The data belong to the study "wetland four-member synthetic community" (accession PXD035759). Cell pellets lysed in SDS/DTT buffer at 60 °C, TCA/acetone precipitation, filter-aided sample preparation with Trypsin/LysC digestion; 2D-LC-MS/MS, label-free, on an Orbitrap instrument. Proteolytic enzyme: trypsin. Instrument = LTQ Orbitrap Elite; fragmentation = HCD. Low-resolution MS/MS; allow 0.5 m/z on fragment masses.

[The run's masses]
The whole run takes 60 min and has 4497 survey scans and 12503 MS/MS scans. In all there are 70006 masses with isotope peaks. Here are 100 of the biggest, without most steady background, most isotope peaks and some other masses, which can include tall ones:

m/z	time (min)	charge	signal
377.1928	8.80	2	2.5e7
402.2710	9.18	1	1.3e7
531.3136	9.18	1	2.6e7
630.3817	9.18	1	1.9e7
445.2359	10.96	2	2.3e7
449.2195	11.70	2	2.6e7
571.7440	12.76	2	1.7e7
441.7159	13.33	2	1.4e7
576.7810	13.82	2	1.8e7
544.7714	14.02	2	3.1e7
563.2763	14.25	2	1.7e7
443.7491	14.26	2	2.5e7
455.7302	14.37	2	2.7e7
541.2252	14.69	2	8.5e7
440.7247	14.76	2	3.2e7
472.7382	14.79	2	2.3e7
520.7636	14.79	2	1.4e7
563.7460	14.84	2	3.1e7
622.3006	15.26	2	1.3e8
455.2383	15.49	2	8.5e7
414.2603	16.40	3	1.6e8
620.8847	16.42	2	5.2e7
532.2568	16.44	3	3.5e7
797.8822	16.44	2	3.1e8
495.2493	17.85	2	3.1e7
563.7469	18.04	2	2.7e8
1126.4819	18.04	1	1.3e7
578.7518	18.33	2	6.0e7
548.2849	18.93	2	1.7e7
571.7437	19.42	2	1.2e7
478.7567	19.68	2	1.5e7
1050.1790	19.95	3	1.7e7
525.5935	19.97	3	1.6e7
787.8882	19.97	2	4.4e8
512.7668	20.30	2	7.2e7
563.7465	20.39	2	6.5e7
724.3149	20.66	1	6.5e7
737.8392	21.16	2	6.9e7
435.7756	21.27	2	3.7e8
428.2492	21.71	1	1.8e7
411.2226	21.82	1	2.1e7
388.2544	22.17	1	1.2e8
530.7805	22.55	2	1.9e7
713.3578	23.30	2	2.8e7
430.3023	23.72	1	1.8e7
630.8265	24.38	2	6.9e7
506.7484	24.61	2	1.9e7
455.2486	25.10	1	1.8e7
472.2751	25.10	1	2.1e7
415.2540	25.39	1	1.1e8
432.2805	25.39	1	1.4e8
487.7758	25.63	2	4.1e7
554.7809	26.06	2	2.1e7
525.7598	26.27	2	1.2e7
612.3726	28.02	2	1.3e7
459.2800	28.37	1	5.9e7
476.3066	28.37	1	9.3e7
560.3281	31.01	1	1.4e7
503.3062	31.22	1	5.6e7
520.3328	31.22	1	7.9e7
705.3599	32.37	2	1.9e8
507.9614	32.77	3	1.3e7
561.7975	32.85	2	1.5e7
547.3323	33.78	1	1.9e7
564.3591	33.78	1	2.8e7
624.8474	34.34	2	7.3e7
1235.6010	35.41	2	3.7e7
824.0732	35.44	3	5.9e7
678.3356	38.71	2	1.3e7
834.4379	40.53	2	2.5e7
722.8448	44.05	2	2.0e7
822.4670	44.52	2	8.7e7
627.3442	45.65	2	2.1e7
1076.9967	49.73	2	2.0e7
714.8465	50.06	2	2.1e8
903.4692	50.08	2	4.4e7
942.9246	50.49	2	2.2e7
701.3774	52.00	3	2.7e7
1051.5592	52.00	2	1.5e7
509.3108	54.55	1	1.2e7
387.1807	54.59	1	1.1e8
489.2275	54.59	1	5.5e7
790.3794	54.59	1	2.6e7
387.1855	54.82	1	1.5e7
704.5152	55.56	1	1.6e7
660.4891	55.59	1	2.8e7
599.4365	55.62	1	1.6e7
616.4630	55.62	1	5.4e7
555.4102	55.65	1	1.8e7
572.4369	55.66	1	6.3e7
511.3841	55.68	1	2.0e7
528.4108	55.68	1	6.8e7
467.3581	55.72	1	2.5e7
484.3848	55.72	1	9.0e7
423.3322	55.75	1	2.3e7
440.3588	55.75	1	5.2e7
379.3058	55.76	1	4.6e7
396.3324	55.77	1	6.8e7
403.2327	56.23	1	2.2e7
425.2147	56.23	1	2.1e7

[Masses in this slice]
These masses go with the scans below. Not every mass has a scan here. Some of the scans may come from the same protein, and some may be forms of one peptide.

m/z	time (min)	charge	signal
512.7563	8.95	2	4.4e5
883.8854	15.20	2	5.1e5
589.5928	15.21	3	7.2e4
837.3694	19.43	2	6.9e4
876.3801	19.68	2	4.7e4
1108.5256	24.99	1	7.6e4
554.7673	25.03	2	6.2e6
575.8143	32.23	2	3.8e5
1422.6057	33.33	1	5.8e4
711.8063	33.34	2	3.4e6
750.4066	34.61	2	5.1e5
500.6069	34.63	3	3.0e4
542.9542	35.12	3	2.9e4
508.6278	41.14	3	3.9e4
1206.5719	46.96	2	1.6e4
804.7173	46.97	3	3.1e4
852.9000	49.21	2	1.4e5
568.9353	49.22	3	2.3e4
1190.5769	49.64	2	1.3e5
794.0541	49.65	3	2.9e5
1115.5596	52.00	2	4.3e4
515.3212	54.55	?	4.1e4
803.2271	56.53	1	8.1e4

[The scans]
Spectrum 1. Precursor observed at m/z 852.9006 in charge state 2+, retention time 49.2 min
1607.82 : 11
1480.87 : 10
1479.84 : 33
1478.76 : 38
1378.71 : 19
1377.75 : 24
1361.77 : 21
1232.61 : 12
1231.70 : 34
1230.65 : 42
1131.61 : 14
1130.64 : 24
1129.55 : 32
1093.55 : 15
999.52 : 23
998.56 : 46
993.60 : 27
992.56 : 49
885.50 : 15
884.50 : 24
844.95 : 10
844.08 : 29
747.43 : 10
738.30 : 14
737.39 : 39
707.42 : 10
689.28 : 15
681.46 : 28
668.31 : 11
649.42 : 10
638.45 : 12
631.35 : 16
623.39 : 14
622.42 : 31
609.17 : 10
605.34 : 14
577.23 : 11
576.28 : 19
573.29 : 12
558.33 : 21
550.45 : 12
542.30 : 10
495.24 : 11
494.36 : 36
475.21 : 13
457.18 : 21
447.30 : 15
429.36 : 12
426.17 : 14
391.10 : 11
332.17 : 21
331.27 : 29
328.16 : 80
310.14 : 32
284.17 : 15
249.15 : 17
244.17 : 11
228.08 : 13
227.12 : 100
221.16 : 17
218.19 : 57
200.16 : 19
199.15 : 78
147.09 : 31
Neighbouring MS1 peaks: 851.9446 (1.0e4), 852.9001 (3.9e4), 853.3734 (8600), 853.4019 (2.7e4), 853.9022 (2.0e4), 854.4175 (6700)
What it could be:
- PETFTMNFDQYIAK, secure, 99%
Peak assignments: y1 = 147.09, a2 = 199.15, y2 = 218.19, b2 = 227.12, b3-H2O = 310.14, b3 = 328.16, y3 = 331.27, a4 = 447.30, b4-H2O = 457.18, b4 = 475.21, y4 = 494.36, y4 M+1 = 495.24, b5-H2O = 558.33, b5 = 576.28, y5-NH3 = 605.34, y5 = 622.42, y5 M+1 = 623.39, b6-H2O or y11++ = 689.28, b6 = 707.42, y6 = 737.39, y6 M+1 = 738.30, precursor-H2O++ = 844.08, y7 = 884.50, y7 M+1 = 885.50, y8 = 998.56, y8 M+1 = 999.52, y9 = 1129.55, y9 M+1 = 1130.64, y10 = 1230.65, y10 M+1 = 1231.70, y11 = 1377.75, y11 M+1 = 1378.71, y12 = 1478.76, y12 M+1 = 1479.84, y13 = 1607.82

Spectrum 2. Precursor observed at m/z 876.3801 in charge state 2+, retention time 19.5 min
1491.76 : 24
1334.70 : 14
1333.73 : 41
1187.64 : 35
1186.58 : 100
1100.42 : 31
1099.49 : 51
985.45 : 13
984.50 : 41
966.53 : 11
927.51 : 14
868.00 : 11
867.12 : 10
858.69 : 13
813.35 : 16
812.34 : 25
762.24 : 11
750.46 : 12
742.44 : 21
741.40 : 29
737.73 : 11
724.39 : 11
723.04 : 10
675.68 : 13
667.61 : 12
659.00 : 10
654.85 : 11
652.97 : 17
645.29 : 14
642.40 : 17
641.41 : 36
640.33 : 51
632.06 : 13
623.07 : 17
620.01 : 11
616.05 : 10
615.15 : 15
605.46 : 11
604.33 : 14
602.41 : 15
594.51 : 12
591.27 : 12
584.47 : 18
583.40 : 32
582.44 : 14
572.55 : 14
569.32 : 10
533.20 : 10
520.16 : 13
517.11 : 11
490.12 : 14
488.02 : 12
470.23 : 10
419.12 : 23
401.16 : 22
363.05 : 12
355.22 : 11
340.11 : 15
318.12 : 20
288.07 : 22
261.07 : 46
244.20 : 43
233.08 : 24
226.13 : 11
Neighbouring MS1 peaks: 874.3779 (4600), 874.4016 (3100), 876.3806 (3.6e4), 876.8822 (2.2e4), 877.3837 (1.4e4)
What it could be:
- MEGTFSDGNATGPGGQ[+0.9840]PK, favoured, 65%
- MEGTFSDGN[+0.9840]ATGPGGQPK, outside chance, 30%
Peak assignments (first sequence): y2-H2O = 226.13, a2 = 233.08, y2 = 244.20, b2 = 261.07, b3 = 318.12, y3-H2O = 355.22, b4-H2O = 401.16, b4 = 419.12, y5-NH3 = 470.23, y14++ = 667.61, y8-H2O = 724.39, b7-H2O = 750.46, y10 = 927.51, y11-H2O = 966.53, y11 = 984.50, y11 M+1 = 985.45, y12 = 1099.49, y12 M+1 = 1100.42, y13 = 1186.58, y13 M+1 = 1187.64, y14 = 1333.73, y14 M+1 = 1334.70, y16 = 1491.76

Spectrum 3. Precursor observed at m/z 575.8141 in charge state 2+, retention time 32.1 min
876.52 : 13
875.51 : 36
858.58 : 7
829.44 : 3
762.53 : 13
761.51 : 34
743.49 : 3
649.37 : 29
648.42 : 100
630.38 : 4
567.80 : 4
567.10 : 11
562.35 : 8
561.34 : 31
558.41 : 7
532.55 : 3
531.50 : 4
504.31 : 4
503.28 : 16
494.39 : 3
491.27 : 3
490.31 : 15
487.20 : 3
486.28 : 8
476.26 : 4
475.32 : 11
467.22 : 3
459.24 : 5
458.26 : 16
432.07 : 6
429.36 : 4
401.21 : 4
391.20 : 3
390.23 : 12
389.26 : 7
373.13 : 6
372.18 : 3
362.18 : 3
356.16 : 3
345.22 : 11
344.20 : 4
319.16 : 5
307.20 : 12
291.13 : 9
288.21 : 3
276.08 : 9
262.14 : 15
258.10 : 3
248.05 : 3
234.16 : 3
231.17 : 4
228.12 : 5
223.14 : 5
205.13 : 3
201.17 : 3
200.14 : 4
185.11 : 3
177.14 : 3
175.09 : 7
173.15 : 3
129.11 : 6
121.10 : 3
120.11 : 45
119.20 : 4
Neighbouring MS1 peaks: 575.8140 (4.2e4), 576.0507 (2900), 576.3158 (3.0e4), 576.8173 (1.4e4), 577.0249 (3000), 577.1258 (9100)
What it could be:
- AGFNLSATTIR, secure, 99%
Peak assignments: Imm-F = 120.11, b2 = 129.11, y1 = 175.09, b3-H2O = 258.10, b3 = 276.08, y2 = 288.21, a4 = 362.18, b4-NH3 = 373.13, y3 = 389.26, b4 = 390.23, b4 M+1 = 391.20, a5 = 475.32, b5-NH3 = 486.28, b5-NH3 M+1 = 487.20, y4 = 490.31, y4 M+1 = 491.27, b5 = 503.28, b5 M+1 = 504.31, y5 = 561.34, precursor-H2O++ = 567.10, y6-H2O = 630.38, y6 = 648.42, y6 M+1 = 649.37, y7-H2O = 743.49, y7 = 761.51, y7 M+1 = 762.53, y8-NH3 = 858.58, y8 = 875.51, y8 M+1 = 876.52

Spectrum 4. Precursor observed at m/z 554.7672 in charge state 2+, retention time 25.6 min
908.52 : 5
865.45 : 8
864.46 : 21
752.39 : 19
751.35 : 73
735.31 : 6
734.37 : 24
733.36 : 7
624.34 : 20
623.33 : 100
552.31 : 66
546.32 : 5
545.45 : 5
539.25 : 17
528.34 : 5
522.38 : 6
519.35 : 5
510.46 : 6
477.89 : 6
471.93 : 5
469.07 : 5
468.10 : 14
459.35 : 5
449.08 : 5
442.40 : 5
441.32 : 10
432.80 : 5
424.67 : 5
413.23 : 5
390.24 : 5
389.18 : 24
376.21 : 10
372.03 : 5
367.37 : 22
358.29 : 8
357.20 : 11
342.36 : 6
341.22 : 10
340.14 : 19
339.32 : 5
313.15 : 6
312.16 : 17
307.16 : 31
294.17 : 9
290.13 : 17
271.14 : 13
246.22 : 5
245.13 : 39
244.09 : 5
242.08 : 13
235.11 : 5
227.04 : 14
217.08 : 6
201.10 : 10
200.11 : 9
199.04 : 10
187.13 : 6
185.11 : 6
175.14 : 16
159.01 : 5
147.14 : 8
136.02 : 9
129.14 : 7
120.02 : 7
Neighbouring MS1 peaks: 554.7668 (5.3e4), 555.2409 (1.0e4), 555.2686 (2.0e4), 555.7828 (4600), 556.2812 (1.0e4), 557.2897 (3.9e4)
What it could be:
- EDIQAYVDR, secure, 99%
Peak assignments: Imm-Y = 136.02, y1 = 175.14, a2 = 217.08, b2-H2O = 227.04, b2 = 245.13, y2 = 290.13, y5++ = 312.16, b3-H2O = 340.14, y6-H2O++ = 367.37, y6++ = 376.21, y3 = 389.18, y3 M+1 = 390.24, y7++ = 432.80, b5-H2O = 539.25, y4 = 552.31, y5 = 623.33, y5 M+1 = 624.34, y6-H2O = 733.36, y6-NH3 = 734.37, y6-NH3 M+1 = 735.31, y6 = 751.35, y6 M+1 = 752.39, y7 = 864.46, y7 M+1 = 865.45

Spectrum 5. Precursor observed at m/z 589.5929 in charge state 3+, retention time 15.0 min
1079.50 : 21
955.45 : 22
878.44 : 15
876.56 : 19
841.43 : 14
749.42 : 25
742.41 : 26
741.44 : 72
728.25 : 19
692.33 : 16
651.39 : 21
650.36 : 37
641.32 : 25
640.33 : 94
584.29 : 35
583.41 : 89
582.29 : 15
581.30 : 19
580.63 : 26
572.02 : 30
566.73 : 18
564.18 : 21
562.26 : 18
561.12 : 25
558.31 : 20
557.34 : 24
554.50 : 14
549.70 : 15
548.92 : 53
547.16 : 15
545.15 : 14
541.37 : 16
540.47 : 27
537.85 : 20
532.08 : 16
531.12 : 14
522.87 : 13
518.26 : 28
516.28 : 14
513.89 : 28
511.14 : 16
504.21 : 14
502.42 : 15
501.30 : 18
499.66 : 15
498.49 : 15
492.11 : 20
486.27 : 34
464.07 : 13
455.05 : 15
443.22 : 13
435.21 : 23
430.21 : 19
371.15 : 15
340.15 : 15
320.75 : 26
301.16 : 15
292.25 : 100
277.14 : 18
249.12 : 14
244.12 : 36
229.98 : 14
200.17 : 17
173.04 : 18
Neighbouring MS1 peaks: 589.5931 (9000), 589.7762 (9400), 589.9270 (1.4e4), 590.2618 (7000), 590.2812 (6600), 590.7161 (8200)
What it could be:
- M[+15.9949]EGTFSDGNATGPGGQPK, secure, 99%
Peak assignments: y2 = 244.12, a2 = 249.12, b2 = 277.14, y6++ = 292.25, y7++ = 320.75, b4 = 435.21, y10++ = 464.07, y5 = 486.27, b10++ = 513.89, b11++ or b5-H2O = 564.18, y6 = 583.41, y6 M+1 = 584.29, y7 = 640.33, y8 = 741.44, y8 M+1 = 742.41, b8 = 841.43, b9 = 955.45

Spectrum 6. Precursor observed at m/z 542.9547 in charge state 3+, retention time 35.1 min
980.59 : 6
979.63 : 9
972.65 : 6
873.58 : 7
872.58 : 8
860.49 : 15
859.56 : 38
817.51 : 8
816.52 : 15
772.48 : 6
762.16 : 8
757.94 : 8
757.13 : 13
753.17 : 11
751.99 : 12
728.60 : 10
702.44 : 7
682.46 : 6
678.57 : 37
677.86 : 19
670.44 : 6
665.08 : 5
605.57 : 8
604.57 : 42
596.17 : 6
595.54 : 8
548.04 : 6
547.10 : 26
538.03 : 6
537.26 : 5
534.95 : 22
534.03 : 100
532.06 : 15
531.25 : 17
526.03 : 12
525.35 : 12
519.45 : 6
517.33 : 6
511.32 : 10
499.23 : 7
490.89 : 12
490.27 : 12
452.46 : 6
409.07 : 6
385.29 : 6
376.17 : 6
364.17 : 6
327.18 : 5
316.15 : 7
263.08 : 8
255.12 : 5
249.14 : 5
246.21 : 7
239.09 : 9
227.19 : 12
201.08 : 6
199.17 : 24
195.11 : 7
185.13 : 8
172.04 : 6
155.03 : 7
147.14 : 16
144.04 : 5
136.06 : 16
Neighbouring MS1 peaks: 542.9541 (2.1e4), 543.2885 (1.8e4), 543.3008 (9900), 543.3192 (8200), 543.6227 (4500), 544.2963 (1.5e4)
What it could be:
- NGTFDLYNTNKLVK, secure, 99%
Peak assignments: Imm-Y = 136.06, a2 = 144.04, y1 = 147.14, b2-NH3 = 155.03, b2 = 172.04, y2 = 246.21, b3-H2O = 255.12, y8++ = 490.27, y9++ = 547.10, y10++ = 604.57, y11++ = 677.86, y6 = 702.44, y12++ = 728.60, y13++ = 757.13, y7 = 816.52, y7 M+1 = 817.51, y8 = 979.63, y8 M+1 = 980.59

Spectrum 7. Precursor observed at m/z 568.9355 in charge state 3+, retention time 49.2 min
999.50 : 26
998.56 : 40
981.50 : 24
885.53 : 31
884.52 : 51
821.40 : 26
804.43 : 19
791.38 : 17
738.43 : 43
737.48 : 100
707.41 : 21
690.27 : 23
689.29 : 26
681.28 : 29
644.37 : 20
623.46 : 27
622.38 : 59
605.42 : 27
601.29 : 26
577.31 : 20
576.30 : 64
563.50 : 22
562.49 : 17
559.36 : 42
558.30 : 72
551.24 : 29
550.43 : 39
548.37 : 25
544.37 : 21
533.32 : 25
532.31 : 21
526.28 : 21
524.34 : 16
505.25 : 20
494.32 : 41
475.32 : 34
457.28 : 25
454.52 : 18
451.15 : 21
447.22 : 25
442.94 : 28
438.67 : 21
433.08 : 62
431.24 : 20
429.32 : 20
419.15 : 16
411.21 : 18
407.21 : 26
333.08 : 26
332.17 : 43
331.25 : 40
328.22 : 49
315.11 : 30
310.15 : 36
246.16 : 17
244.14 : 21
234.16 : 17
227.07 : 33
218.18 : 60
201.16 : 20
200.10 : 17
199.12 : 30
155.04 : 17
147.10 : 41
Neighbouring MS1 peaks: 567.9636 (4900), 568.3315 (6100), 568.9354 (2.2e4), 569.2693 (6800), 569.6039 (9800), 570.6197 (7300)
The same neutral mass as scan 1, in a different charge state and at about the same time. Recurring here: scan 1's y1, y2, y3, y4, y5, y6, y7 and y8.
What it could be:
- PETFTMNFDQYIAK, secure, 99%
Peak assignments: y1 = 147.10, a2 = 199.12, y2-NH3 = 201.16, y2 = 218.18, b2 = 227.07, b3-H2O = 310.15, b3 = 328.22, y3 = 331.25, b7++ = 411.21, y7++ = 442.94, a4 = 447.22, b4-H2O = 457.28, b4 = 475.32, y4 = 494.32, b9-H2O++ = 533.32, b5-H2O = 558.30, b5 = 576.30, b5 M+1 = 577.31, y5 = 622.38, y5 M+1 = 623.46, b6-H2O or y11++ = 689.29, b6 = 707.41, y6 = 737.48, y6 M+1 = 738.43, y13++ = 804.43, b7 = 821.40, y7 = 884.52, y7 M+1 = 885.53, y8-NH3 = 981.50, y8 = 998.56, y8 M+1 = 999.50

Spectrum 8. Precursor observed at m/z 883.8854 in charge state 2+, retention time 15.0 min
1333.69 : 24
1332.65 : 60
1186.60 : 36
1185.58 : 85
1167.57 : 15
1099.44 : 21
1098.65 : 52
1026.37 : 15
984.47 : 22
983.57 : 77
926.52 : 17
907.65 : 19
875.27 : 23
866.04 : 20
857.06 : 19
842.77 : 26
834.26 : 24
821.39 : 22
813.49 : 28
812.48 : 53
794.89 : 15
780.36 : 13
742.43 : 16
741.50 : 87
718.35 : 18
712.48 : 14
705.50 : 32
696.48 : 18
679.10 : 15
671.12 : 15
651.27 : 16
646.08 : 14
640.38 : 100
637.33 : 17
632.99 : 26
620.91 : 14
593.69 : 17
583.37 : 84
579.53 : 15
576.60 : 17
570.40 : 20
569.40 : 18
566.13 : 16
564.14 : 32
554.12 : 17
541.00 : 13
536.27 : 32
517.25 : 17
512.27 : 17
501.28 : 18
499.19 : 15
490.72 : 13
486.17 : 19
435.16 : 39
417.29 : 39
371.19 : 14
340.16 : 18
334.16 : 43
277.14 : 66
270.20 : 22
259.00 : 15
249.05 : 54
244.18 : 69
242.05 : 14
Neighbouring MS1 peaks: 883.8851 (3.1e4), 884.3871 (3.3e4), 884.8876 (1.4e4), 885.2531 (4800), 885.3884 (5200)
Same neutral mass as scan 5, at another charge and at about the same time. The peaks in common include scan 5's b2, b4, y2, y5, y6, y7 and y8.
What it could be:
- M[+15.9949]EGTFSDGNATGPGGQPK, secure, 99%
Peak assignments: y2 = 244.18, a2 = 249.05, b2 = 277.14, b3 = 334.16, b4 = 435.16, y5 = 486.17, y6 = 583.37, y7 = 640.38, b6-H2O = 651.27, y8 = 741.50, y8 M+1 = 742.43, y9 = 812.48, y9 M+1 = 813.49, y10 = 926.52, y11 = 983.57, y11 M+1 = 984.47, b10 = 1026.37, y12 = 1098.65, y13 = 1185.58, y13 M+1 = 1186.60, y14 = 1332.65, y14 M+1 = 1333.69

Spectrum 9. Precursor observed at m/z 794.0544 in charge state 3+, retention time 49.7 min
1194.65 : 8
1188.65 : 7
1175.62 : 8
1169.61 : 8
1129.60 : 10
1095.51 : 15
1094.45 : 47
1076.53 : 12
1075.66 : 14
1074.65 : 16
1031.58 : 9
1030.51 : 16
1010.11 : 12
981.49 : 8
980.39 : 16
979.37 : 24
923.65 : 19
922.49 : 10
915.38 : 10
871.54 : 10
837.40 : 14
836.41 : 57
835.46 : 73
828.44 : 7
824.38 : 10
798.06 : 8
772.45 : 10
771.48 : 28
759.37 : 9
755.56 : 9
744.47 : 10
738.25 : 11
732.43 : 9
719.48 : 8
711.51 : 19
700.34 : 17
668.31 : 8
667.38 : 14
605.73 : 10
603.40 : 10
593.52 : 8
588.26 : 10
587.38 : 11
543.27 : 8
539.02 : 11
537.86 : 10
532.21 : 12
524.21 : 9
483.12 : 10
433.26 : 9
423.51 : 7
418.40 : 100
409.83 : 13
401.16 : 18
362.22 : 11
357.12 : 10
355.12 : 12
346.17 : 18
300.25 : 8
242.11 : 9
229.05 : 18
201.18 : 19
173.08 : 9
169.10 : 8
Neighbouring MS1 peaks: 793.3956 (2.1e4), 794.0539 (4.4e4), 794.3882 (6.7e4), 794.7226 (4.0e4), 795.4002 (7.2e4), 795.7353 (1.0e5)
What it could be:
- ISYPAWQIDLVDGSPASM[+15.9949]ANTK, secure, 99%
Peak assignments: a2 = 173.08, b2 = 201.18, b3-H2O = 346.17, y3 = 362.22, y8++ = 418.40, y4 = 433.26, b5 = 532.21, y6 = 667.38, y6 M+1 = 668.31, b6-H2O = 700.34, y14++ = 711.51, y7 = 738.25, b7-H2O = 828.44, y8 = 835.46, y9 = 922.49, y10 = 979.37, y10 M+1 = 980.39, b19++ = 1010.11, b9 = 1074.65, y11 = 1094.45, y11 M+1 = 1095.51, b10-H2O = 1169.61

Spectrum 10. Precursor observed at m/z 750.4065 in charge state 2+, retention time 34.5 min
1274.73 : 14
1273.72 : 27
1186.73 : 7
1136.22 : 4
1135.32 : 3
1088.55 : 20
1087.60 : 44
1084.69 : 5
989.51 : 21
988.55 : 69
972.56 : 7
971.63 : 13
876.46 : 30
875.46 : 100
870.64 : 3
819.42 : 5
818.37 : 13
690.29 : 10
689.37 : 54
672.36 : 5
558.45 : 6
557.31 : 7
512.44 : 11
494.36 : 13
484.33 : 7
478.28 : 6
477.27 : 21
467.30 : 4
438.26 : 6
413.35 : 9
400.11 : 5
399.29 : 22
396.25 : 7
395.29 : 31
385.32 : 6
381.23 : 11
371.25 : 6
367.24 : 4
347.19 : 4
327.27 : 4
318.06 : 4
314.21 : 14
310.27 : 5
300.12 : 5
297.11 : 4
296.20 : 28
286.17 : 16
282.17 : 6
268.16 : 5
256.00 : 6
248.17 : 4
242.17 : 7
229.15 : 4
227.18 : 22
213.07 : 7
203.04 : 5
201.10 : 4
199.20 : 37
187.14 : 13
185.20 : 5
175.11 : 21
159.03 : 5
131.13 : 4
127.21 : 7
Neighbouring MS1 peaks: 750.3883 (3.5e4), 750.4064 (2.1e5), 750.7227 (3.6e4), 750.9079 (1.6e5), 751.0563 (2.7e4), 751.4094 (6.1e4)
What it could be:
- LISVVLGEPDSNTR, secure, 99%
Peak assignments: y1 = 175.11, a2 = 199.20, b2 = 227.18, a3 = 286.17, b3-H2O = 296.20, b3 = 314.21, a4 = 385.32, b4-H2O = 395.29, b4 = 413.35, y8++ = 438.26, y4 = 477.27, y4 M+1 = 478.28, a5 = 484.33, b5-H2O = 494.36, b5 = 512.44, y6-NH3 = 672.36, y6 = 689.37, y6 M+1 = 690.29, y7 = 818.37, y7 M+1 = 819.42, y8 = 875.46, y8 M+1 = 876.46, y9 = 988.55, y9 M+1 = 989.51, y10 = 1087.60, y10 M+1 = 1088.55, y11 = 1186.73, y12 = 1273.72, y12 M+1 = 1274.73

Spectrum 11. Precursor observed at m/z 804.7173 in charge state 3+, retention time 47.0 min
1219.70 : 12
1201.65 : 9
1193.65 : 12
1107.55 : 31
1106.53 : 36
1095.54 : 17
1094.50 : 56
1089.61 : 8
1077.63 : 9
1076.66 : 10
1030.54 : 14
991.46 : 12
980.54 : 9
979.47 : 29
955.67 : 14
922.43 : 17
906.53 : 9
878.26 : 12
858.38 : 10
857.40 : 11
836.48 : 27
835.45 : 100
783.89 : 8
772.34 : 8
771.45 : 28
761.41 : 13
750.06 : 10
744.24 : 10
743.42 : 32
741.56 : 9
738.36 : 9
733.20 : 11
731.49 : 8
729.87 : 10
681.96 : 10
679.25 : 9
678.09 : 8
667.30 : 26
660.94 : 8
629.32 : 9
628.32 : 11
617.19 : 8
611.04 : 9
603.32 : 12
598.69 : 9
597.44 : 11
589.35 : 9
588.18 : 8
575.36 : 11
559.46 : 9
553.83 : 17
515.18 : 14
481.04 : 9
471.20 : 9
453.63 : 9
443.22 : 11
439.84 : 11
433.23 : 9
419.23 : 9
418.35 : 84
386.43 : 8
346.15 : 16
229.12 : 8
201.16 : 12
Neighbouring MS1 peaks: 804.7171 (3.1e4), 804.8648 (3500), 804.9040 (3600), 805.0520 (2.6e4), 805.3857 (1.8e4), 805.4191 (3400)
Relative to scan 9, the neutral mass is about 31.99 Da heavier. Shared peaks include scan 9's y4, y6, y7, y8, y8++, y9, y10 and y11.
What it could be:
- ISYPAW[+31.9898]QIDLVDGSPASM[+15.9949]ANTK, probable, 90%
Peak assignments: b2 = 201.16, b3-H2O = 346.15, y8++ = 418.35, y4 = 433.23, b4-H2O = 443.22, y12++ = 597.44, y6 = 667.30, y7 = 738.36, y8 = 835.45, y8 M+1 = 836.48, y9 = 922.43, y10 = 979.47, y10 M+1 = 980.54, b8 = 991.46, b9-NH3 = 1089.61, y11 = 1094.50, y11 M+1 = 1095.54, b9 or y20++ = 1106.53, y12 = 1193.65, b10-H2O = 1201.65, b10 = 1219.70

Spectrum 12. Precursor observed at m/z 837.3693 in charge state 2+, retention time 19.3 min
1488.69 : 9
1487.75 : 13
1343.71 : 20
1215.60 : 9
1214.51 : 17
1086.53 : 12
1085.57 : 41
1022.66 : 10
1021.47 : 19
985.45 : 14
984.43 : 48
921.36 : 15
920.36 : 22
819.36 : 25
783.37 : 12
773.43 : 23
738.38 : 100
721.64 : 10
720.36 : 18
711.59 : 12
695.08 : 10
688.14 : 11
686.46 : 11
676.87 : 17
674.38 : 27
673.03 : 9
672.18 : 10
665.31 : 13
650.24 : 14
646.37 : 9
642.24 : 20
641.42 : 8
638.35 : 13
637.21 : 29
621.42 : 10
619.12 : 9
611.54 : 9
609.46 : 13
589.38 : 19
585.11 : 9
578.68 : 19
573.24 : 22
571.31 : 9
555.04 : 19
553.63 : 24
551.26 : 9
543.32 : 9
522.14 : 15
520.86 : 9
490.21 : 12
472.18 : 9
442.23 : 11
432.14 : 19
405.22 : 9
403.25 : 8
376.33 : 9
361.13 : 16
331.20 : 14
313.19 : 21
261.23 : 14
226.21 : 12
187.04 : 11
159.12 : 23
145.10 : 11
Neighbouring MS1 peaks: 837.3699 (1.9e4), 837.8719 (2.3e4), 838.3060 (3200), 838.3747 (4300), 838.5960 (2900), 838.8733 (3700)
What it could be:
- VSGSEETFVTDM[+15.9949]NNK, secure, 99%
Peak assignments: a2 = 159.12, b2 = 187.04, b3-H2O = 226.21, y2 = 261.23, b4-H2O = 313.19, b4 = 331.20, a5 = 432.14, b5-H2O = 442.23, y4 = 522.14, y9++ = 543.32, b6-H2O = 571.31, b6 = 589.38, y5 = 637.21, y5 M+1 = 638.35, b7-H2O or y11++ = 672.18, y6-H2O = 720.36, y6 = 738.38, b8-H2O or y7-H2O = 819.36, y8 = 984.43, y8 M+1 = 985.45, y9 = 1085.57, y9 M+1 = 1086.53, y10 = 1214.51, y10 M+1 = 1215.60, y11 = 1343.71, y13 = 1487.75, y13 M+1 = 1488.69

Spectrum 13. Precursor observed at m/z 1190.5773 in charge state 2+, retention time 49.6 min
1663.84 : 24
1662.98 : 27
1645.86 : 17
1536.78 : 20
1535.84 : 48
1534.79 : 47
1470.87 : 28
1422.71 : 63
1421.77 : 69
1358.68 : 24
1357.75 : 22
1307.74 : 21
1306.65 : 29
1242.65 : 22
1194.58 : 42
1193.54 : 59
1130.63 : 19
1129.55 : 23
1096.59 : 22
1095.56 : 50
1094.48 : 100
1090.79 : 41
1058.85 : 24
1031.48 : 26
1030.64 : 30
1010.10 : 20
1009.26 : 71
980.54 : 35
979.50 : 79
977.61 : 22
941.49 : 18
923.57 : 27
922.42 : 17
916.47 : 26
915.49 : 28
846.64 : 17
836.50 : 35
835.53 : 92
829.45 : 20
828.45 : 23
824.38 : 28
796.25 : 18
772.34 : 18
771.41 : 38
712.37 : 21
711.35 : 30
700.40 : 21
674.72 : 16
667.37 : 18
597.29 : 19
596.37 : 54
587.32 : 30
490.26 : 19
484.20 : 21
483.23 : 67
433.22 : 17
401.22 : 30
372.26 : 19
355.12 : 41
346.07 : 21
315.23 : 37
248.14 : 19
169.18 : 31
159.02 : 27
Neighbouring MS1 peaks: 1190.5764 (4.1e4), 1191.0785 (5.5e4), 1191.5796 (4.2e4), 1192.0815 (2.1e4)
The same neutral mass as scan 9, in a different charge state and at about the same time. Recurring here: scan 9's y4, y6, y8, y9, y10, y11 and y14++.
What it could be:
- ISYPAWQIDLVDGSPASM[+15.9949]ANTK, secure, 99%
Peak assignments: Imm-W = 159.02, y2 = 248.14, y4 = 433.22, y6 = 667.37, b6-H2O = 700.40, y14++ = 711.35, b7-H2O = 828.45, y8 = 835.53, y8 M+1 = 836.50, b7 = 846.64, y9 = 922.42, b8-H2O = 941.49, y10 = 979.50, y10 M+1 = 980.54, y19++ = 1009.26, y20++ = 1090.79, y11 = 1094.48, y11 M+1 = 1095.56, y12 = 1193.54, y12 M+1 = 1194.58, y13 = 1306.65, y13 M+1 = 1307.74, y14 = 1421.77, y14 M+1 = 1422.71, y15 = 1534.79, y15 M+1 = 1535.84, y16-NH3 = 1645.86, y16 = 1662.98, y16 M+1 = 1663.84

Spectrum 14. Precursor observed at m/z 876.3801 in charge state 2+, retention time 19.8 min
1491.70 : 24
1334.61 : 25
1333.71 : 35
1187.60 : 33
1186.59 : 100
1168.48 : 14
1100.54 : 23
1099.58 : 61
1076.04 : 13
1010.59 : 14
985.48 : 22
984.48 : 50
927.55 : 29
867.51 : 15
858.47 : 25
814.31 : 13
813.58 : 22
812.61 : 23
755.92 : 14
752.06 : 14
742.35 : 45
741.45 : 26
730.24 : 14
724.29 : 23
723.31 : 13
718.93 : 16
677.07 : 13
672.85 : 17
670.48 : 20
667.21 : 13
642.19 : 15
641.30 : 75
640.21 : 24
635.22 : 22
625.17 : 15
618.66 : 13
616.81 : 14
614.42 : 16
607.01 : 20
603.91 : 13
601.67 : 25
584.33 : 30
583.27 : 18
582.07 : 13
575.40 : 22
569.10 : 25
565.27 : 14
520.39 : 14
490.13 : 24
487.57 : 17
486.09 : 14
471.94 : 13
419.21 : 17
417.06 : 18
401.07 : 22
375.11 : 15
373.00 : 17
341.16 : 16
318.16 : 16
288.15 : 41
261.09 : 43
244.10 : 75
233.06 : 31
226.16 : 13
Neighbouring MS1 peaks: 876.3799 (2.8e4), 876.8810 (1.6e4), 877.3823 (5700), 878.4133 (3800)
What it could be:
- MEGTFSDGNATGPGGQ[+0.9840]PK, favoured, 75%
- MEGTFSDGN[+0.9840]ATGPGGQPK, outside chance, 20%
Peak assignments (first sequence): y2-H2O = 226.16, a2 = 233.06, y2 = 244.10, b2 = 261.09, b3 = 318.16, b4 = 419.21, y6 = 584.33, b6-H2O = 635.22, y7 = 641.30, y7 M+1 = 642.19, y8 = 742.35, precursor-H2O++ = 867.51, y10 = 927.55, y11 = 984.48, y11 M+1 = 985.48, y12 = 1099.58, y12 M+1 = 1100.54, b12 = 1168.48, y13 = 1186.59, y13 M+1 = 1187.60, y14 = 1333.71, y14 M+1 = 1334.61, y16 = 1491.70

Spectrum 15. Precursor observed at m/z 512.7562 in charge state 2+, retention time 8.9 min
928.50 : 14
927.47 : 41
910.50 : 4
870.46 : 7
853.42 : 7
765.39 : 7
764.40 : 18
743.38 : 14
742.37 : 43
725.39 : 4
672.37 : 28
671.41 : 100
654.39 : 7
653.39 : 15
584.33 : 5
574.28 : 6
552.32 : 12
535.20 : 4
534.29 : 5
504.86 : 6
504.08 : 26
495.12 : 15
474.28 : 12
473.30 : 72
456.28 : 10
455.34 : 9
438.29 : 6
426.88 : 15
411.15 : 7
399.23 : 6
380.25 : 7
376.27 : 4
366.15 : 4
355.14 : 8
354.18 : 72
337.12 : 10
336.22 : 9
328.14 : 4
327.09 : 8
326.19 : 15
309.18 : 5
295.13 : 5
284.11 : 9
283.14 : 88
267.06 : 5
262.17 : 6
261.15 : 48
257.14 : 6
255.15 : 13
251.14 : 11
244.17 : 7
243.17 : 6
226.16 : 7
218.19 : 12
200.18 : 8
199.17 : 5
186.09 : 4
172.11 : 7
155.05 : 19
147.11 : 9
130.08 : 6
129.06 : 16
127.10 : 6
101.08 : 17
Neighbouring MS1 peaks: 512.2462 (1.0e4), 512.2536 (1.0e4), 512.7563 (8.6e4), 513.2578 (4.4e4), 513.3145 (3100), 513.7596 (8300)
What it could be:
- PGQAPTPDNK, secure, 99%
Peak assignments: a2 = 127.10, y1-H2O = 129.06, y1 = 147.11, b2 = 155.05, y2-H2O = 243.17, y2-NH3 = 244.17, a3 = 255.15, y2 = 261.15, b3 = 283.14, a4 = 326.19, b4-H2O = 336.22, b4-NH3 = 337.12, b4 = 354.18, b4 M+1 = 355.14, y3 = 376.27, y8-H2O++ = 426.88, y9-H2O++ or y4-H2O = 455.34, y4-NH3 = 456.28, y4 = 473.30, y4 M+1 = 474.28, precursor-H2O++ = 504.08, b6-H2O = 534.29, b6 = 552.32, y5 = 574.28, y6-H2O = 653.39, y6 = 671.41, y6 M+1 = 672.37, y7-NH3 = 725.39, y7 = 742.37, y7 M+1 = 743.38, b8 = 764.40, b8 M+1 = 765.39, y8-NH3 = 853.42, y8 = 870.46, y9-NH3 = 910.50, y9 = 927.47, y9 M+1 = 928.50

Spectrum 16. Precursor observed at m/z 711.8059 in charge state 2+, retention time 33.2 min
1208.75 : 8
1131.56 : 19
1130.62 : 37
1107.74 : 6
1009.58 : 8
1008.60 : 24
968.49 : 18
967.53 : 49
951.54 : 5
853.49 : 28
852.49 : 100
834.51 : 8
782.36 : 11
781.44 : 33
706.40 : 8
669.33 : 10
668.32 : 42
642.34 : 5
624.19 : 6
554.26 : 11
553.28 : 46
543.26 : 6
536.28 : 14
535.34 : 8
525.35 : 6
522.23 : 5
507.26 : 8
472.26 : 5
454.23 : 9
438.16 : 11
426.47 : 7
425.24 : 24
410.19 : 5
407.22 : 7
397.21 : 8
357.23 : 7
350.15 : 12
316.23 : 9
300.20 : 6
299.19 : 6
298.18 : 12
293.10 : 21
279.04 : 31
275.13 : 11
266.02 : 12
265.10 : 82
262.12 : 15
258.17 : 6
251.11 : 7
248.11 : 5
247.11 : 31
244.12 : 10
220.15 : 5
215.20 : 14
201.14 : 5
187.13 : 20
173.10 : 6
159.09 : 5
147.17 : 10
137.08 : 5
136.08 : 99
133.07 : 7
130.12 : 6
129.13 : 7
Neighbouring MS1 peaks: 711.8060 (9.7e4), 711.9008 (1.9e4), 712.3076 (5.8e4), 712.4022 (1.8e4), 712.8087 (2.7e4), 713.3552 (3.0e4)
What it could be:
- EYYDALDQYDK, secure, 99%
Peak assignments: y1-H2O = 129.13, Imm-Y = 136.08, y1 = 147.17, y2-H2O = 244.12, y2 = 262.12, a2 = 265.10, b2-H2O = 275.13, b2 = 293.10, y3-H2O = 407.22, y3 = 425.24, b3-H2O = 438.16, y4-H2O = 535.34, y4-NH3 = 536.28, a4 = 543.26, y4 = 553.28, y4 M+1 = 554.26, b5-H2O = 624.19, b5 = 642.34, y5 = 668.32, y5 M+1 = 669.33, y6 = 781.44, y6 M+1 = 782.36, y7-H2O = 834.51, y7 = 852.49, y7 M+1 = 853.49, y8 = 967.53, y8 M+1 = 968.49, y9 = 1130.62, y9 M+1 = 1131.56

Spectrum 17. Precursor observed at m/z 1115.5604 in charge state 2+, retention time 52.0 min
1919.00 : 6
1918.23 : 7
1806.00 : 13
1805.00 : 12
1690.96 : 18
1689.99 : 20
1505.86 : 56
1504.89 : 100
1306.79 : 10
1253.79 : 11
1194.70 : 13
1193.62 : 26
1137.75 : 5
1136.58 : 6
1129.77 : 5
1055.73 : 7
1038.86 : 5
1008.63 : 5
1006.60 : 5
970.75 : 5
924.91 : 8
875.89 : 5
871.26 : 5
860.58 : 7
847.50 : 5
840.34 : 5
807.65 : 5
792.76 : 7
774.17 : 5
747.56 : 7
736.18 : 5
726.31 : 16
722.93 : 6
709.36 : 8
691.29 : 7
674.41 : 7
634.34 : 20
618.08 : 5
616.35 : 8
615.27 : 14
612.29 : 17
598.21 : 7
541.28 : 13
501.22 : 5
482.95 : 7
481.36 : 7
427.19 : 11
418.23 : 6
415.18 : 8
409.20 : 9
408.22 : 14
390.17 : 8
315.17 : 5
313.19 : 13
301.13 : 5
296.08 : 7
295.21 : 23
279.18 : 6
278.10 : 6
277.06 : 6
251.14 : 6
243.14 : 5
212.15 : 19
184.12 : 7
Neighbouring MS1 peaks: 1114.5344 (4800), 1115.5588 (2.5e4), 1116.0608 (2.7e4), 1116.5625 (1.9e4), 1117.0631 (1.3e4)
What it could be:
- NPTIDGQPTIGFEILSEGWR, secure, 99%
Peak assignments: a2 = 184.12, b2 = 212.15, b3-H2O = 295.21, b3 = 313.19, b4-H2O = 408.22, y3 = 418.23, b5 = 541.28, b6 = 598.21, y5 = 634.34, b7-NH3 = 709.36, b7 = 726.31, y6 = 747.56, y7 = 860.58, y9 = 1136.58, y9 M+1 = 1137.75, y10 = 1193.62, y10 M+1 = 1194.70, y11 = 1306.79, y13 = 1504.89, y13 M+1 = 1505.86, y15 = 1689.99, y15 M+1 = 1690.96, y16 = 1805.00, y16 M+1 = 1806.00

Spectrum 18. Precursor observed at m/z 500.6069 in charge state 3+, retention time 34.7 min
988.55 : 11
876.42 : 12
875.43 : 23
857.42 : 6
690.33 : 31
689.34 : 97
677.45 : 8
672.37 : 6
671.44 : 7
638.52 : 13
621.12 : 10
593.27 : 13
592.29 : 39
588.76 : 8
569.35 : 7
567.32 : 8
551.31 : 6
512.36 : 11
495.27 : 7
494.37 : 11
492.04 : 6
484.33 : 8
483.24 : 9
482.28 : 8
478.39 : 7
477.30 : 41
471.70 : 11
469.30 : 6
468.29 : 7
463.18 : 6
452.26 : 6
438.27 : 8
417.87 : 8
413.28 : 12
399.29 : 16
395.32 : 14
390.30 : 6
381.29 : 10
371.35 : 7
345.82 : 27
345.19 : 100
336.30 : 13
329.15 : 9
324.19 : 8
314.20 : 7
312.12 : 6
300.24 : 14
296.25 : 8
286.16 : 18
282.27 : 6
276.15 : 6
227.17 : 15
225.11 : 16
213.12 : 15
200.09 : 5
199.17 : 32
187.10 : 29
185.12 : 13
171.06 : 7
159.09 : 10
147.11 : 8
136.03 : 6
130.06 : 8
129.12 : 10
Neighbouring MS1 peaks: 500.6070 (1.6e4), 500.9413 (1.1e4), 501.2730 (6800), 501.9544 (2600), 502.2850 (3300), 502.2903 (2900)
Same neutral mass as scan 10, in a different charge state and at about the same time. The peaks in common include scan 10's b3, b4, b5, y4, y6, y8, y8++ and y9.
What it could be:
- LISVVLGEPDSNTR, secure, 99%
Peak assignments: a2 = 199.17, b2 = 227.17, y2 = 276.15, a3 = 286.16, b3-H2O = 296.25, b3 = 314.20, y6++ = 345.19, y3 = 390.30, b4-H2O = 395.32, b4 = 413.28, y8++ = 438.27, y4 = 477.30, y4 M+1 = 478.39, b5-H2O = 494.37, b5 = 512.36, y5 = 592.29, y5 M+1 = 593.27, y6 = 689.34, y6 M+1 = 690.33, y8-H2O = 857.42, y8 = 875.43, y8 M+1 = 876.42, y9 = 988.55

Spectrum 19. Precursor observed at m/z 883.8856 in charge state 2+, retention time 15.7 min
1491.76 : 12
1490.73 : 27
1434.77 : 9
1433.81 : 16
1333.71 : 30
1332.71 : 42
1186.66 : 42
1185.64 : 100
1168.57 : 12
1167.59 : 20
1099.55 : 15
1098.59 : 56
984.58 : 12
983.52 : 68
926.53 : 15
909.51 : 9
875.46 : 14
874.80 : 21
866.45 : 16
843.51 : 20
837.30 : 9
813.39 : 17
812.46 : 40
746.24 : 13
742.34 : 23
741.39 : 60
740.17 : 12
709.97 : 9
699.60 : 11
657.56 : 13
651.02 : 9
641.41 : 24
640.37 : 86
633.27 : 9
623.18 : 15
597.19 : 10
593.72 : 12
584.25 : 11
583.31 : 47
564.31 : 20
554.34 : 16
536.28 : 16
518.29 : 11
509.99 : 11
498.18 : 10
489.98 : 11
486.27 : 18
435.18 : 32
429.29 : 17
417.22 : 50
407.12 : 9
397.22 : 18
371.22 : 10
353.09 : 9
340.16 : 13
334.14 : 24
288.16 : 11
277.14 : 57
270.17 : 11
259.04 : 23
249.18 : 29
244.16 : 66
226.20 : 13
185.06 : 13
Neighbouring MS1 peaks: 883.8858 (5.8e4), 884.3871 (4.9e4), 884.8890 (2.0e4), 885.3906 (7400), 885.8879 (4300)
Same neutral mass as scan 5, in a different charge state. The peaks in common include that scan's b2, b4, y2, y5, y6, y7 and y8.
What it could be:
- M[+15.9949]EGTFSDGNATGPGGQPK, secure, 99%
Peak assignments: y2-H2O = 226.20, y2 = 244.16, a2 = 249.18, b2-H2O = 259.04, b2 = 277.14, b3 = 334.14, a4 or y9++ = 407.12, b4-H2O = 417.22, y4 = 429.29, b4 = 435.18, y5 = 486.27, a5 = 554.34, b5-H2O = 564.31, y6 = 583.31, y6 M+1 = 584.25, y7 = 640.37, y7 M+1 = 641.41, y8 = 741.39, y8 M+1 = 742.34, y9 = 812.46, y9 M+1 = 813.39, precursor-H2O++ = 874.80, y10-NH3 = 909.51, y10 = 926.53, y11 = 983.52, y11 M+1 = 984.58, y12 = 1098.59, y12 M+1 = 1099.55, y13-H2O = 1167.59, y13 = 1185.64, y13 M+1 = 1186.66, y14 = 1332.71, y14 M+1 = 1333.71, y15 = 1433.81, y15 M+1 = 1434.77, y16 = 1490.73, y16 M+1 = 1491.76

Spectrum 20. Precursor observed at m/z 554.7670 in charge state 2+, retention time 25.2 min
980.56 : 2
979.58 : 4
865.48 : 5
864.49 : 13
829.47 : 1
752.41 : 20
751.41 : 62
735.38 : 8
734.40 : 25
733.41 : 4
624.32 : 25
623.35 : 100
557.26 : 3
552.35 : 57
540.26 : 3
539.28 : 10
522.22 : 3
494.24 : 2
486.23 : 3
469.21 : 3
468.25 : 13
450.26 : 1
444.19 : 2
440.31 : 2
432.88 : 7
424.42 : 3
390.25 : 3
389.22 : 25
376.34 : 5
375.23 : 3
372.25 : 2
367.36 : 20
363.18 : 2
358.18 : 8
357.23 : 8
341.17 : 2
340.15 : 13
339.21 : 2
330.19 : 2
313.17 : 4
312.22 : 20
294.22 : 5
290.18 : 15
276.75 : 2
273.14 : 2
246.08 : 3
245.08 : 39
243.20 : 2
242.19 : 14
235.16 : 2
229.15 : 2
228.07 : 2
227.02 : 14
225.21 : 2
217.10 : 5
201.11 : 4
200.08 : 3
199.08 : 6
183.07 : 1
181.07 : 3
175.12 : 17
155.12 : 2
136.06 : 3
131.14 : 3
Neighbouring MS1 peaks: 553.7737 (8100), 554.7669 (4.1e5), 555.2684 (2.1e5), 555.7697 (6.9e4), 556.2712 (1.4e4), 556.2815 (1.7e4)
The same precursor as scan 4 and at about the same time. The peaks in common include that scan's y3, y4, y5, y5++, y6, y6++, y7 and y7++.
What it could be:
- EDIQAYVDR, secure, 99%
Peak assignments: Imm-Y = 136.06, y1 = 175.12, a2 = 217.10, b2-H2O = 227.02, b2 = 245.08, y2-NH3 = 273.14, y4++ = 276.75, y2 = 290.18, y5++ = 312.22, a3 = 330.19, b3-H2O = 340.15, b3 = 358.18, y6-H2O++ = 367.36, y6++ = 376.34, y3 = 389.22, y3 M+1 = 390.25, y7++ = 432.88, b4-H2O = 468.25, b4 = 486.23, b5-H2O = 539.28, y4 = 552.35, b5 = 557.26, y5 = 623.35, y5 M+1 = 624.32, y6-H2O = 733.41, y6-NH3 = 734.40, y6-NH3 M+1 = 735.38, y6 = 751.41, y6 M+1 = 752.41, y7 = 864.49, y7 M+1 = 865.48, y8 = 979.58, y8 M+1 = 980.56

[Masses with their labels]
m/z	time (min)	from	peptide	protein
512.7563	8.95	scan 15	PGQAPTPDNK	Extracellular solute-binding protein family 1 (B8I4I4)
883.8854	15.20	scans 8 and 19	M[+15.9949]EGTFSDGNATGPGGQPK	Extracellular solute-binding protein family 1 (B8I4I4)
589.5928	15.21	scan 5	M[+15.9949]EGTFSDGNATGPGGQPK	Extracellular solute-binding protein family 1 (B8I4I4)
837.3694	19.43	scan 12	VSGSEETFVTDM[+15.9949]NNK	serine-type D-Ala-D-Ala carboxypeptidase (B8I2V7)
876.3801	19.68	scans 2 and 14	MEGTFSDGNATGPGGQ[+0.9840]PK (site uncertain)	Extracellular solute-binding protein family 1 (B8I4I4)
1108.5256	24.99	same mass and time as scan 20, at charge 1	EDIQAYVDR	Extracellular solute-binding protein family 1 (B8I4I4)
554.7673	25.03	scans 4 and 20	EDIQAYVDR	Extracellular solute-binding protein family 1 (B8I4I4)
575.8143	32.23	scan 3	AGFNLSATTIR	serine-type D-Ala-D-Ala carboxypeptidase (B8I2V7)
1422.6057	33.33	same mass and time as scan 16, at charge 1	EYYDALDQYDK	Extracellular solute-binding protein family 1 (B8I4I4)
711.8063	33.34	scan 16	EYYDALDQYDK	Extracellular solute-binding protein family 1 (B8I4I4)
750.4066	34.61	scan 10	LISVVLGEPDSNTR	serine-type D-Ala-D-Ala carboxypeptidase (B8I2V7)
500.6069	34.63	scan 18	LISVVLGEPDSNTR	serine-type D-Ala-D-Ala carboxypeptidase (B8I2V7)
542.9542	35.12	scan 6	NGTFDLYNTNKLVK	serine-type D-Ala-D-Ala carboxypeptidase (B8I2V7)
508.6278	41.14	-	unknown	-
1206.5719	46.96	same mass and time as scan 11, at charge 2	ISYPAW[+31.9898]QIDLVDGSPASM[+15.9949]ANTK	Extracellular solute-binding protein family 1 (B8I4I4)
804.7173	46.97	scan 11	ISYPAW[+31.9898]QIDLVDGSPASM[+15.9949]ANTK	Extracellular solute-binding protein family 1 (B8I4I4)
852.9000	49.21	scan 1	PETFTMNFDQYIAK	Extracellular solute-binding protein family 1 (B8I4I4)
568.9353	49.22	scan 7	PETFTMNFDQYIAK	Extracellular solute-binding protein family 1 (B8I4I4)
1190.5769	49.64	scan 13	ISYPAWQIDLVDGSPASM[+15.9949]ANTK	Extracellular solute-binding protein family 1 (B8I4I4)
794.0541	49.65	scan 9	ISYPAWQIDLVDGSPASM[+15.9949]ANTK	Extracellular solute-binding protein family 1 (B8I4I4)
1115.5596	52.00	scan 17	NPTIDGQPTIGFEILSEGWR	Extracellular solute-binding protein family 1 (B8I4I4)
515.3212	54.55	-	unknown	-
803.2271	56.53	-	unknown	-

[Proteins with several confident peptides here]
- Scans 1, 2, 4, 5, 7, 8, 9, 11, 13, 14, 15, 16, 17, 19 and 20: 7 peptides of Extracellular solute-binding protein family 1 (Ccel_0150, B8I4I4). These scans cover residues 64-73, 216-235, 291-304, 440-468, 491-512 and 546-554 of its 567 residues.
- Scans 3, 6, 10, 12 and 18: 4 peptides of serine-type D-Ala-D-Ala carboxypeptidase (Ccel_1749, B8I2V7). These scans cover residues 157-171, 226-239, 255-265 and 270-283 of its 408 residues.